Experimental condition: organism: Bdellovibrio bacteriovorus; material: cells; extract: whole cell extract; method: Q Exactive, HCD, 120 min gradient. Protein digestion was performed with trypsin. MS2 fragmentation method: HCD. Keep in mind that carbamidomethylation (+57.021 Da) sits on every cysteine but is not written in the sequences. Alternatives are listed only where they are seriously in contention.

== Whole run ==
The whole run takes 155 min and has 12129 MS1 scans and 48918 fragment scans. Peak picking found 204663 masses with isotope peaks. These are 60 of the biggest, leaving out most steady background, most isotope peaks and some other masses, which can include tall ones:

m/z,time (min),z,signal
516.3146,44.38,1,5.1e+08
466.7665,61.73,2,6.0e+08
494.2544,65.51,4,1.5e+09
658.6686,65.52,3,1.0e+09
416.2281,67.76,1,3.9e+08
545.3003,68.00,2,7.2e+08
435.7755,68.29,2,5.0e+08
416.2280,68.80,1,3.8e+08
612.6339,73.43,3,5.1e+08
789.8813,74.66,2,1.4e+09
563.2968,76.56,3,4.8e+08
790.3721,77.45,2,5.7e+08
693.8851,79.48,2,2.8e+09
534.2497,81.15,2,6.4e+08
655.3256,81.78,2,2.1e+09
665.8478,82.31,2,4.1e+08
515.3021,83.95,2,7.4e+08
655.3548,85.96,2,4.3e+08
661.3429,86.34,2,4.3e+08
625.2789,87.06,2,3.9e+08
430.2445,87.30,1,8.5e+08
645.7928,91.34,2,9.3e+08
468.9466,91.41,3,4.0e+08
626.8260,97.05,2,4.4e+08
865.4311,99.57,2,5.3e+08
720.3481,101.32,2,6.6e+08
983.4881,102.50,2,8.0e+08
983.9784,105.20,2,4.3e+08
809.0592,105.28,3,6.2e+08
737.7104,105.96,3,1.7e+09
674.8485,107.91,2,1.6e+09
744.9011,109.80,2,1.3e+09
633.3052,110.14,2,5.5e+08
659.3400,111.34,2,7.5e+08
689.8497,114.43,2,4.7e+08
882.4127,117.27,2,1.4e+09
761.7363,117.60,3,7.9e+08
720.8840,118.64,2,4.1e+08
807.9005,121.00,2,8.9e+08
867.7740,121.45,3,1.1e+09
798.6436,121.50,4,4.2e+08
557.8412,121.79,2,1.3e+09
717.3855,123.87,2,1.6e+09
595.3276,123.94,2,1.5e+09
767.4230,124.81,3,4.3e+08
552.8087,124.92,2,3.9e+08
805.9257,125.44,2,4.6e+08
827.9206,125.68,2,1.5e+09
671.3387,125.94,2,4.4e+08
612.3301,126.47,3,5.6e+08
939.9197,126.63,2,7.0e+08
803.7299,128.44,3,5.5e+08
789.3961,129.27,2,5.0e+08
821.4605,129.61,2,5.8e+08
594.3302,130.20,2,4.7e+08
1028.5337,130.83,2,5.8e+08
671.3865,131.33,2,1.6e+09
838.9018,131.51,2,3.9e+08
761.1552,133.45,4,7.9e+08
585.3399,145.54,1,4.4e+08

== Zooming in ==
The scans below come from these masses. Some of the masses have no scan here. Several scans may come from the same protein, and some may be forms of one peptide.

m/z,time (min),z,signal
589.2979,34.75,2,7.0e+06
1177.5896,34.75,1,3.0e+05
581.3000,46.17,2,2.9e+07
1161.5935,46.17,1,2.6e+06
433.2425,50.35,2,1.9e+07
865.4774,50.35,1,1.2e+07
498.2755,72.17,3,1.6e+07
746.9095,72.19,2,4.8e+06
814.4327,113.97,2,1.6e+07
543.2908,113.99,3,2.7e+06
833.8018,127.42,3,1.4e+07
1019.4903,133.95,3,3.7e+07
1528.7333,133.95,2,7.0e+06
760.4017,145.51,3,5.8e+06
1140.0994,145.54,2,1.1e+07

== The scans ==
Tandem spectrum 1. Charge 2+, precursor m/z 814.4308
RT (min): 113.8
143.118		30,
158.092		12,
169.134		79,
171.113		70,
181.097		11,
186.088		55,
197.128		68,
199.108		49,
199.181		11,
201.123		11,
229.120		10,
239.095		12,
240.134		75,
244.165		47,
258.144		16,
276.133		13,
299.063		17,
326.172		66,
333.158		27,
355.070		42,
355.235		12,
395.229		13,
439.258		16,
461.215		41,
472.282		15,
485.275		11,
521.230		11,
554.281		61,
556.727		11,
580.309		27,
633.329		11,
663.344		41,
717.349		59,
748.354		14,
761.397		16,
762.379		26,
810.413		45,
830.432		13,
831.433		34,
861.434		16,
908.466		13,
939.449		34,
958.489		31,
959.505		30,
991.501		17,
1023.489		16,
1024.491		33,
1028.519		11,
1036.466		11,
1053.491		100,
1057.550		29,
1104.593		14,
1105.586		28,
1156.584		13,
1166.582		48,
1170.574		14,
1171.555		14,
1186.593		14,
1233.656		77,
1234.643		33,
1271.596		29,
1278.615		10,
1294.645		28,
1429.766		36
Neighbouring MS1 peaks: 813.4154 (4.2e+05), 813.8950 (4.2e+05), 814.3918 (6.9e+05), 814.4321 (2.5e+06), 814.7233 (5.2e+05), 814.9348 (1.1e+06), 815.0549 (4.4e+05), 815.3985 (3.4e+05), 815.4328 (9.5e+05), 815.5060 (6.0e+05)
Possible sequences:
- PTPVELDYIQVEKP: very strong
Protein: Transcription termination/antitermination protein NusG (nusG, Q6MJ02)
Identified fragments: y2 at 244.165, y4 at 472.282, y8 at 991.501, y9 at 1104.593, y10 at 1233.656, y12 at 1429.766, b2 at 199.108, b4 at 395.229, b9 at 1028.519, b10 at 1156.584, b2-H2O at 181.097, a2 at 171.113

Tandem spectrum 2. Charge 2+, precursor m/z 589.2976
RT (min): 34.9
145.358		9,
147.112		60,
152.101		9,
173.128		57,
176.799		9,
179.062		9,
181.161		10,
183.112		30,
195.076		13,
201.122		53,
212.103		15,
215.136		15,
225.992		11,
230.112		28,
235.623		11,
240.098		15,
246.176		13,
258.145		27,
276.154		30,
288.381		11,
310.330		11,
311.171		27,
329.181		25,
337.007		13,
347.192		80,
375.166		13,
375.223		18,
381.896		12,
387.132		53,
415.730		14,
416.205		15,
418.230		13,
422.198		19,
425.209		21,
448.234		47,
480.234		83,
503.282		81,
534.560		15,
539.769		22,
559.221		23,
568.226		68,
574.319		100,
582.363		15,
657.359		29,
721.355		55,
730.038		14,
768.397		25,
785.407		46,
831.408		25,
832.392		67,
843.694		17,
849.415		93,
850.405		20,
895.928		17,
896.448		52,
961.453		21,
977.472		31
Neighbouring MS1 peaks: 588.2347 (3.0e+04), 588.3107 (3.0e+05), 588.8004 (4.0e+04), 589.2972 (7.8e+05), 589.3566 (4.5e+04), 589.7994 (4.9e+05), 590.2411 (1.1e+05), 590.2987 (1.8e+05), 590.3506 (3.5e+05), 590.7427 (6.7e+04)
Possible sequences:
- VTQQM(+15.99)AGVAEK: very strong
Protein: Transcription termination/antitermination protein NusG (nusG, Q6MJ02)
Identified fragments: y1 at 147.112, y2 at 276.154, y3 at 347.192, y5 at 503.282, y6 at 574.319, y7 at 721.355, y8 at 849.415, y8++ at 425.209, y9 at 977.472, y10++ at 539.769, b2 at 201.122, b3 at 329.181, b8 at 831.408, y2-H2O at 258.145, y7-CH4SO at 657.359, y8-NH3 at 832.392, y8-H2O++ at 416.205, y9-H2O++ at 480.234, b2-H2O at 183.112, b3-H2O at 311.171, a2 at 173.128, internal TQ-H2O at 212.103, internal TQ at 230.112

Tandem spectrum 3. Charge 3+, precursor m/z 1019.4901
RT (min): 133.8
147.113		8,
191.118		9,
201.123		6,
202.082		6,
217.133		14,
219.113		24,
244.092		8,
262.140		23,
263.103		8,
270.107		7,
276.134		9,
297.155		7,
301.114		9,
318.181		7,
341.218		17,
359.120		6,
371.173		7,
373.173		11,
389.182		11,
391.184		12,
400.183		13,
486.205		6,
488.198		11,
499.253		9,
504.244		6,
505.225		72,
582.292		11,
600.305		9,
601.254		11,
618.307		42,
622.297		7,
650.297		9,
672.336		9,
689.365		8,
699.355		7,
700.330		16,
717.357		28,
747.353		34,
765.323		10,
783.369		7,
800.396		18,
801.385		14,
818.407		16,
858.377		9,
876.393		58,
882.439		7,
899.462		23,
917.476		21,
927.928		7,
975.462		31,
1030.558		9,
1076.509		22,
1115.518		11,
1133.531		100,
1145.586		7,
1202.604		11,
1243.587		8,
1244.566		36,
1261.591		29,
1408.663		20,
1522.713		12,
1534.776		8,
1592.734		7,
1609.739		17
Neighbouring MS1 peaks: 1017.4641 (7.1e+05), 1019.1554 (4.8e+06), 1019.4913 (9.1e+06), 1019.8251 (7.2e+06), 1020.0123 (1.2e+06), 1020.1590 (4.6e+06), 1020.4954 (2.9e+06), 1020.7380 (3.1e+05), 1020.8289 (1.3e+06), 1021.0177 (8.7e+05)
Possible sequences:
- FAVGENVTVIDGPFSNFQGTVEEINEDK as its M+1 isotope: very strong
Protein: Transcription termination/antitermination protein NusG (nusG, Q6MJ02)
Identified fragments: y1 at 147.113, y2 at 262.140, y3 at 391.184, y4 at 505.225, y5 at 618.307, y6 at 747.353, y7 at 876.393, y8 at 975.462, y9 at 1076.509, y10 at 1133.531, y11 at 1261.591, y12 at 1408.663, y13 at 1522.713, y14 at 1609.739, b2 at 219.113, b3 at 318.181, b5 at 504.244, b7 at 717.357, b8 at 818.407, b9 at 917.476, b10 at 1030.558, b11 at 1145.586, b12 at 1202.604, y3-H2O at 373.173, y4-NH3 at 488.198, y5-H2O at 600.305, y7-H2O at 858.377, y10-H2O at 1115.518, y11-H2O at 1243.587, y11-NH3 at 1244.566, y11-H2O++ at 622.297, b7-NH3 at 700.330, b8-H2O at 800.396, b8-NH3 at 801.385, b9-H2O at 899.462, a2 at 191.118, a7 at 689.365, internal VT at 201.123, internal SN at 202.082, internal EN at 244.092, internal DGP at 270.107, internal FQ at 276.134, internal GEN at 301.114, internal NED at 359.120, internal GPFS at 389.182, internal VGEN at 400.183

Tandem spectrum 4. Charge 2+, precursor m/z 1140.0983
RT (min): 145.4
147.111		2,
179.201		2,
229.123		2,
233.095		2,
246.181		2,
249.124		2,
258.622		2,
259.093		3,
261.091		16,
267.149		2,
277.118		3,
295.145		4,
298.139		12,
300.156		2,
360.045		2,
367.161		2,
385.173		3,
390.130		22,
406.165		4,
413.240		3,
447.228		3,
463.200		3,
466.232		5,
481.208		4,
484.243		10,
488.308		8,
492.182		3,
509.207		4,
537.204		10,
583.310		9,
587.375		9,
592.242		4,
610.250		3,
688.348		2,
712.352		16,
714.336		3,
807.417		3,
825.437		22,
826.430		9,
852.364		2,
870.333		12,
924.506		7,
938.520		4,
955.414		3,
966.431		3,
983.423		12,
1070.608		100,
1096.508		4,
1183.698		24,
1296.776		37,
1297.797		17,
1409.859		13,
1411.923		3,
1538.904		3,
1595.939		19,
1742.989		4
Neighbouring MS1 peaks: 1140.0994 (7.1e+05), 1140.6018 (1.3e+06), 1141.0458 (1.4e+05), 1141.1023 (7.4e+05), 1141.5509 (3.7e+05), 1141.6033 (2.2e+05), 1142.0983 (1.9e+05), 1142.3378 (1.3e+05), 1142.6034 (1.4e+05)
Possible sequences:
- MEEFFGEILIPAESVVELVK: very strong
Protein: Transcription termination/antitermination protein NusG (nusG, Q6MJ02)
Identified fragments: y1 at 147.111, y2 at 246.181, y4 at 488.308, y5 at 587.375, y10 at 1070.608, y11 at 1183.698, y12 at 1296.776, y13 at 1409.859, y14 at 1538.904, y15 at 1595.939, y16 at 1742.989, b2 at 261.091, b3 at 390.130, b4 at 537.204, b7 at 870.333, b8 at 983.423, b9 at 1096.508, a2 at 233.095, a4 at 509.207, internal EF-CO at 249.124, internal EE at 259.093, internal FF-CO at 267.149, internal EF at 277.118, internal FF at 295.145, internal PAE at 298.139, internal GEI at 300.156, internal PAES at 385.173, internal GEIL at 413.240, internal EFFG at 481.208, internal PAESV at 484.243, internal PAESVV at 583.310

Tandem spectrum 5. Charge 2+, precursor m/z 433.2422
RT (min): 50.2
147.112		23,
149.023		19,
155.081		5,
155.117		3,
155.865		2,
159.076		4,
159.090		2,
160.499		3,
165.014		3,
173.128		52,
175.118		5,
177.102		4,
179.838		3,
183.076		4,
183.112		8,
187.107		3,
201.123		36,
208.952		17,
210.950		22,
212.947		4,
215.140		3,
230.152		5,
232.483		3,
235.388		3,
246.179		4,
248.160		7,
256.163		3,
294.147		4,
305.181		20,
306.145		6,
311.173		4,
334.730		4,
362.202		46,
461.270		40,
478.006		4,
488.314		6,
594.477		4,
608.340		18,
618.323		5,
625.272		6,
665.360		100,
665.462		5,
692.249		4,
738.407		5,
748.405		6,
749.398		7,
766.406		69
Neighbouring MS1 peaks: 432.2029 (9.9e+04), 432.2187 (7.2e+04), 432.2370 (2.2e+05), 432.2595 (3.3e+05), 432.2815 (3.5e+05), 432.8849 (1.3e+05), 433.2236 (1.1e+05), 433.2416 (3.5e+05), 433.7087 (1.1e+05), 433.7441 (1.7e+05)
Possible sequences:
- VTGFVGGTK: very strong
Protein: Transcription termination/antitermination protein NusG (nusG, Q6MJ02)
Identified fragments: y1 at 147.112, y2 at 248.160, y3 at 305.181, y4 at 362.202, y5 at 461.270, y6 at 608.340, y7 at 665.360, y8 at 766.406, b2 at 201.123, b7 at 618.323, b2-H2O at 183.112, a2 at 173.128, a3 at 230.152, internal TG at 159.076, internal TGF at 306.145

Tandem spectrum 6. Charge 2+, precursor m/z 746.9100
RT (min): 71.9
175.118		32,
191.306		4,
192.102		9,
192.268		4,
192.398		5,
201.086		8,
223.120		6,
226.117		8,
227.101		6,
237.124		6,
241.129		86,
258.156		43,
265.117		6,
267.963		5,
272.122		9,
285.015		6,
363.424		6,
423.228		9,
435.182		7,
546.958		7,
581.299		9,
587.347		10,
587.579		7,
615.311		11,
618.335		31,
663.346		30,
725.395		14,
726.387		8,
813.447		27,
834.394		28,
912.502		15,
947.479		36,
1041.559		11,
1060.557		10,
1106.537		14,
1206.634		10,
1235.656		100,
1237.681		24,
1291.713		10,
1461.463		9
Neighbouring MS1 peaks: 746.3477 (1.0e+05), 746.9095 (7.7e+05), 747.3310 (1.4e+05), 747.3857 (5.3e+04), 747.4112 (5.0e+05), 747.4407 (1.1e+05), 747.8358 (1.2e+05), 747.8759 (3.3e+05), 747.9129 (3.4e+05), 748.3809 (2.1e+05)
Possible sequences:
- TRPPEVPEAEVLR: very strong
Protein: Transcription termination/antitermination protein NusG (nusG, Q6MJ02)
Identified fragments: y1 at 175.118, y5 at 587.347, y7 at 813.447, y8 at 912.502, y9 at 1041.559, y11 at 1235.656, y11++ at 618.335, b2 at 258.156, b5 at 581.299, b10 at 1106.537, b2-NH3 at 241.129, b6-NH3 at 663.346, internal EA at 201.086, internal PE at 227.101

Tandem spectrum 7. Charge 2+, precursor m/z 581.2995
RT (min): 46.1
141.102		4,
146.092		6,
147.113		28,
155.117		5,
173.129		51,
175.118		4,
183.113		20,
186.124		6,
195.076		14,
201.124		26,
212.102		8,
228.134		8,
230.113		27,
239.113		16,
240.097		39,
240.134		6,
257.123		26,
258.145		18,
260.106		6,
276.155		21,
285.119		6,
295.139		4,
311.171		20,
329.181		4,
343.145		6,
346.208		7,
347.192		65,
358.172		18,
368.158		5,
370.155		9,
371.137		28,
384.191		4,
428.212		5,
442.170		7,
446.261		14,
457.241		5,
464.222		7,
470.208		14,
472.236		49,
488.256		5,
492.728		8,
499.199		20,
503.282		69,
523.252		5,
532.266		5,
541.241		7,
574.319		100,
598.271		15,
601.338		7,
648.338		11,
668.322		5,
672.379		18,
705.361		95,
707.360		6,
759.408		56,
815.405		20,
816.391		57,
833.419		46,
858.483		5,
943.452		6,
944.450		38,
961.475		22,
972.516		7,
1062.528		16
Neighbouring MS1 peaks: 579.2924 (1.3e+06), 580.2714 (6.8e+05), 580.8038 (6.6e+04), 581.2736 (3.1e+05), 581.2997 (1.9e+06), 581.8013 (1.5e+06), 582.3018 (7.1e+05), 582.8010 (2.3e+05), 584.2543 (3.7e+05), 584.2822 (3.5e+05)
Against scan 2, the neutral mass is about 16.00 Da lighter. Shared peaks include scan 2's b2, b3, y1, y2, y3, y5 and y6. Moved by the same mass: that scan's b8 to 815.405, y7 to 705.361, y8 to 833.419, y9 to 961.475.
Possible sequences:
- VTQQMAGVAEK: very strong
Protein: Transcription termination/antitermination protein NusG (nusG, Q6MJ02)
Identified fragments: y1 at 147.113, y2 at 276.155, y3 at 347.192, y4 at 446.261, y5 at 503.282, y6 at 574.319, y7 at 705.361, y8 at 833.419, y9 at 961.475, y10 at 1062.528, b2 at 201.124, b3 at 329.181, b4 at 457.241, b8 at 815.405, y2-H2O at 258.145, y8-NH3 at 816.391, y9-NH3 at 944.450, y9-H2O++ at 472.236, y10-NH3++ at 523.252, b2-H2O at 183.113, b3-H2O at 311.171, a2 at 173.129, internal TQ-H2O at 212.102, internal AGV at 228.134, internal TQ at 230.113, internal QQ at 257.123, internal QM at 260.106, internal TQQ at 358.172

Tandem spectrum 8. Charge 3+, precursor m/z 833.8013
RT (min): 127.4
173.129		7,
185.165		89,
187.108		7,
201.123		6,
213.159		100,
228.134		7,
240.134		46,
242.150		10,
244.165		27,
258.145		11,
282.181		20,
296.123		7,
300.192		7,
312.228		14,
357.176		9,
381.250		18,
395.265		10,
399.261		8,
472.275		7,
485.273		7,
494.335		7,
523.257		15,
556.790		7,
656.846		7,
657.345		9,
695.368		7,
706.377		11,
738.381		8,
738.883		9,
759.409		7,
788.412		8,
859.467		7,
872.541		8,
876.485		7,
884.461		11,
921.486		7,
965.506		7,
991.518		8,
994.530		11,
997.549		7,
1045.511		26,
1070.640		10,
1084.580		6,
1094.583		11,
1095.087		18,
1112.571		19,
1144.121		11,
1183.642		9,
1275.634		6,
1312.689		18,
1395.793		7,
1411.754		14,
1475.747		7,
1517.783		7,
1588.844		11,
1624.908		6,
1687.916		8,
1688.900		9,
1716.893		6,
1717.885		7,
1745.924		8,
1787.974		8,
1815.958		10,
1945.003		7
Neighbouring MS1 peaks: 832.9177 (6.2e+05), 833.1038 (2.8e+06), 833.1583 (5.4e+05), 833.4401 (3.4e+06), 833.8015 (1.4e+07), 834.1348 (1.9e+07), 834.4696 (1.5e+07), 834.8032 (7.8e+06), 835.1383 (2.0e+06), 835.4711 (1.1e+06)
Compared with scan 1, the neutral mass is about 871.54 Da heavier. Shared peaks include that scan's y2, y4 and y8. Moved by the same mass: scan 1's b2 to 1070.640 (b10 here).
Possible sequences:
- VLVSIFGRPTPVELDYIQVEKP: very strong
Protein: Transcription termination/antitermination protein NusG (nusG, Q6MJ02)
Identified fragments: y2 at 244.165, y3++ at 187.108, y4 at 472.275, y7 at 876.485, y8 at 991.518, y17++ at 994.530, y19++ at 1094.583, y20++ at 1144.121, b2 at 213.159, b3 at 312.228, b4 at 399.261, b8 at 872.541, b10 at 1070.640, b13 at 1395.793, y7-NH3 at 859.467, y12-H2O at 1411.754, y12-H2O++ at 706.377, b4-H2O at 381.250, b5-H2O at 494.335, a2 at 185.165, internal SI-CO at 173.129, internal SI at 201.123, internal QV at 228.134, internal EK-H2O at 240.134, internal IQ at 242.150, internal EK at 258.145, internal LVS-H2O at 282.181, internal LVS at 300.192, internal QVE at 357.176, internal QVEK at 485.273, y19++ isotope at 1095.087

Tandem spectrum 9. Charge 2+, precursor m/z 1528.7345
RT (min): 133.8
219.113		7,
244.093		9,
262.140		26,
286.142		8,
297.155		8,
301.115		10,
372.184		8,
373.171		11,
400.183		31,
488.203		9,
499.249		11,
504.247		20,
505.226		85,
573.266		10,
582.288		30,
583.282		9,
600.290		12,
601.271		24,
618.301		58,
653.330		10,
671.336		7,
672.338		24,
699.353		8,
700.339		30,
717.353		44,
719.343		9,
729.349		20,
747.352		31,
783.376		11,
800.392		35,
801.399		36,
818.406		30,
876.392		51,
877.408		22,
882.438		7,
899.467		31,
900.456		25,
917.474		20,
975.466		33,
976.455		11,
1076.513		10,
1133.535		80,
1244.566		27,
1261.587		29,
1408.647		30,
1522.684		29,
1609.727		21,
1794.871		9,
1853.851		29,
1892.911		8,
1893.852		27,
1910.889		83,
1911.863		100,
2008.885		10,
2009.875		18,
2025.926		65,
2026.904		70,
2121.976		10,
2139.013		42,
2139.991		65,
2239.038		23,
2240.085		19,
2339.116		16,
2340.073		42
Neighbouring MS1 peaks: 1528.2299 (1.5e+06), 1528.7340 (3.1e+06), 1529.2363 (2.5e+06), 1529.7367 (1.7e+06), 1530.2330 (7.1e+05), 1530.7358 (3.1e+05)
Possible sequences:
- FAVGENVTVIDGPFSNFQGTVEEINEDK as its M+1 isotope: very strong
Protein: Transcription termination/antitermination protein NusG (nusG, Q6MJ02)
Identified fragments: y2 at 262.140, y4 at 505.226, y5 at 618.301, y6 at 747.352, y7 at 876.392, y8 at 975.466, y9 at 1076.513, y10 at 1133.535, y11 at 1261.587, y12 at 1408.647, y13 at 1522.684, y14 at 1609.727, y16 at 1853.851, y17 at 1910.889, y18 at 2025.926, y19 at 2139.013, y21 at 2339.116, b2 at 219.113, b5 at 504.247, b7 at 717.353, b8 at 818.406, b9 at 917.474, b17 at 1794.871, y3-H2O at 373.171, y4-NH3 at 488.203, y5-H2O at 600.290, y6-H2O at 729.349, y11-NH3 at 1244.566, y17-NH3 at 1893.852, y18-NH3 at 2008.885, y19-NH3 at 2121.976, b6-NH3 at 601.271, b7-H2O at 699.353, b7-NH3 at 700.339, b8-H2O at 800.392, b9-H2O at 899.467, b9-NH3 at 900.456, internal EN at 244.093, internal VGE at 286.142, internal GEN at 301.115, internal VGEN at 400.183, b8-H2O isotope at 801.399, y18-NH3 isotope at 2009.875

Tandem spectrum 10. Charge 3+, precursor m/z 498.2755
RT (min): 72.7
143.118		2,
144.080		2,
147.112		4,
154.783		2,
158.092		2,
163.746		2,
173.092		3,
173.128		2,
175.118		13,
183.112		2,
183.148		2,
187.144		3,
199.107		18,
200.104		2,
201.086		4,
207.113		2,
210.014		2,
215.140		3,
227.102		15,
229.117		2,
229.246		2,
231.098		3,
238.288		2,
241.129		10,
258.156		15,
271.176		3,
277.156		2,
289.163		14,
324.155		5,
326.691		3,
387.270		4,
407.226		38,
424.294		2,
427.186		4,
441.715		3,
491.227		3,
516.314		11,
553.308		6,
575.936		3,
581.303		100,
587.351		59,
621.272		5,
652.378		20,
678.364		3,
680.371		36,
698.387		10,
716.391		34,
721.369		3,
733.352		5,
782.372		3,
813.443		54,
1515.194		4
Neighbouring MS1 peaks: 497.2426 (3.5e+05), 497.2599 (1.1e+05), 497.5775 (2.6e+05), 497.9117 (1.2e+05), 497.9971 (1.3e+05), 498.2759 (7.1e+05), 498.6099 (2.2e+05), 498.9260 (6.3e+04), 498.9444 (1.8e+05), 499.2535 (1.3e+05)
Same neutral mass as scan 6, at another charge. Shared peaks include that scan's b2, b5, y1, y5 and y7.
Possible sequences:
- TRPPEVPEAEVLR: very strong
Protein: Transcription termination/antitermination protein NusG (nusG, Q6MJ02)
Identified fragments: y1 at 175.118, y3 at 387.270, y4 at 516.314, y5 at 587.351, y6 at 716.391, y7 at 813.443, y7++ at 407.226, b2 at 258.156, b5 at 581.303, b6 at 680.371, y1-NH3 at 158.092, y2-NH3 at 271.176, y6-H2O at 698.387, b2-NH3 at 241.129, a5 at 553.308, a6 at 652.378, internal EA-CO at 173.092, internal PE-CO at 199.107, internal EA at 201.086, internal PE at 227.102, internal EV at 229.117, internal PPE at 324.155

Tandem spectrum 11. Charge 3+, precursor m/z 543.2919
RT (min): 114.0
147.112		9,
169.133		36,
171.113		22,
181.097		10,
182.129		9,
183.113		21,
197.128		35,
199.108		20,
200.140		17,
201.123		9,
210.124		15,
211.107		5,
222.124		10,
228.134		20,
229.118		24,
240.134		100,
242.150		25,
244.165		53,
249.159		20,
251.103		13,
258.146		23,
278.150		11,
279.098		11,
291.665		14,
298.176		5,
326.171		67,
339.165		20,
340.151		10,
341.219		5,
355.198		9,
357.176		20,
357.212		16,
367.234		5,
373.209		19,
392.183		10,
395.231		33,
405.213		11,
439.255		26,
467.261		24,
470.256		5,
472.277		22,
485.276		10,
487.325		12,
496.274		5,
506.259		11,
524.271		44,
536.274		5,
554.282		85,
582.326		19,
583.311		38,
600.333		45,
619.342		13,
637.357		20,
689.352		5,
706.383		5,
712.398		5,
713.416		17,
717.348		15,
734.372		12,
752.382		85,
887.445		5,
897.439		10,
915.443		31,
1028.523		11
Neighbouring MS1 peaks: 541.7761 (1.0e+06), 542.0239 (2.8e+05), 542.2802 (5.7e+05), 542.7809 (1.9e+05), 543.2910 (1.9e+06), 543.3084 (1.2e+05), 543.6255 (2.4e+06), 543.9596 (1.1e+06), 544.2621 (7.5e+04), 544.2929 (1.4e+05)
Same neutral mass as scan 1, in a different charge state and at about the same time. The peaks in common include that scan's b2, b4, b9, y2 and y4.
Possible sequences:
- PTPVELDYIQVEKP: very strong
Protein: Transcription termination/antitermination protein NusG (nusG, Q6MJ02)
Identified fragments: y2 at 244.165, y3 at 373.209, y4 at 472.277, y5 at 600.333, y6 at 713.416, y6++ at 357.212, b2 at 199.108, b4 at 395.231, b5 at 524.271, b6 at 637.357, b7 at 752.382, b8 at 915.443, b9 at 1028.523, y3-H2O at 355.198, y5-H2O at 582.326, y5-NH3 at 583.311, y5-H2O++ at 291.665, y12-H2O++ at 706.383, b2-H2O at 181.097, b3-H2O at 278.150, b5-H2O at 506.259, b6-H2O at 619.342, b7-H2O at 734.372, b8-H2O at 897.439, a2 at 171.113, a4 at 367.234, a5 at 496.274, a8 at 887.445, internal PV-CO at 169.133, internal PV at 197.128, internal QV-CO at 200.140, internal VE-CO at 201.123, internal VE-H2O at 211.107, internal QV at 228.134, internal VE at 229.118, internal EK-H2O at 240.134, internal IQ at 242.150, internal DY-CO at 251.103, internal EK at 258.146, internal DY at 279.098, internal TPV at 298.176, internal PVE at 326.171, internal QVE-H2O at 339.165, internal IQV at 341.219, internal QVE at 357.176, internal LDY at 392.183, internal YIQ at 405.213, internal PVEL at 439.255, internal PVELD at 554.282, internal PVELDY at 717.348

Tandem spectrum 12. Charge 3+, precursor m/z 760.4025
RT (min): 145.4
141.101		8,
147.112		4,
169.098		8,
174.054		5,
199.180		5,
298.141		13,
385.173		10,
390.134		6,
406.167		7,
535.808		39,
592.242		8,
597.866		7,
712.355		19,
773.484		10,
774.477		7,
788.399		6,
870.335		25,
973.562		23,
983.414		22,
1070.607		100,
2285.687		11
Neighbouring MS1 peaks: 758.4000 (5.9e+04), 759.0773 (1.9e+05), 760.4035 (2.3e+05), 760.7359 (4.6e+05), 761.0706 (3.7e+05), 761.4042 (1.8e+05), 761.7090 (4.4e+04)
The same neutral mass as scan 4, in a different charge state and at about the same time. The peaks in common include scan 4's b3, b7, b8, y1 and y10.
Possible sequences:
- MEEFFGEILIPAESVVELVK: strong
Protein: Transcription termination/antitermination protein NusG (nusG, Q6MJ02)
Identified fragments: y1 at 147.112, y7 at 773.484, y9 at 973.562, y10 at 1070.607, y10++ at 535.808, b3 at 390.134, b7 at 870.335, b8 at 983.414, internal PA-CO at 141.101, internal PA at 169.098, internal PAE at 298.141, internal PAES at 385.173

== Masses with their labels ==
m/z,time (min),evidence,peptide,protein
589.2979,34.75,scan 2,VTQQM(+15.99)AGVAEK,nusG
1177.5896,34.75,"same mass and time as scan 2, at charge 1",VTQQM(+15.99)AGVAEK,nusG
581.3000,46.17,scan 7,VTQQMAGVAEK,nusG
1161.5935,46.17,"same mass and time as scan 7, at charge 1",VTQQMAGVAEK,nusG
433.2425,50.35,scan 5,VTGFVGGTK,nusG
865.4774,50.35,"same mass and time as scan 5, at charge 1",VTGFVGGTK,nusG
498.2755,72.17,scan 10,TRPPEVPEAEVLR,nusG
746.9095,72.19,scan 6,TRPPEVPEAEVLR,nusG
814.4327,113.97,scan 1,PTPVELDYIQVEKP,nusG
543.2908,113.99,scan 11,PTPVELDYIQVEKP,nusG
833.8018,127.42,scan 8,VLVSIFGRPTPVELDYIQVEKP,nusG
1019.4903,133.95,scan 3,FAVGENVTVIDGPFSNFQGTVEEINEDK as its M+1 isotope,nusG
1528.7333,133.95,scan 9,FAVGENVTVIDGPFSNFQGTVEEINEDK as its M+1 isotope,nusG
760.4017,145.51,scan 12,MEEFFGEILIPAESVVELVK,nusG
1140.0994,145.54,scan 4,MEEFFGEILIPAESVVELVK,nusG

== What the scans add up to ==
- Scans 1, 2, 3, 4, 5, 6, 7, 8, 9, 10, 11 and 12: 7 peptides of Transcription termination/antitermination protein NusG (nusG, Q6MJ02). These scans cover residues 31-50, 85-117, 124-151 and 156-177 of its 177 residues.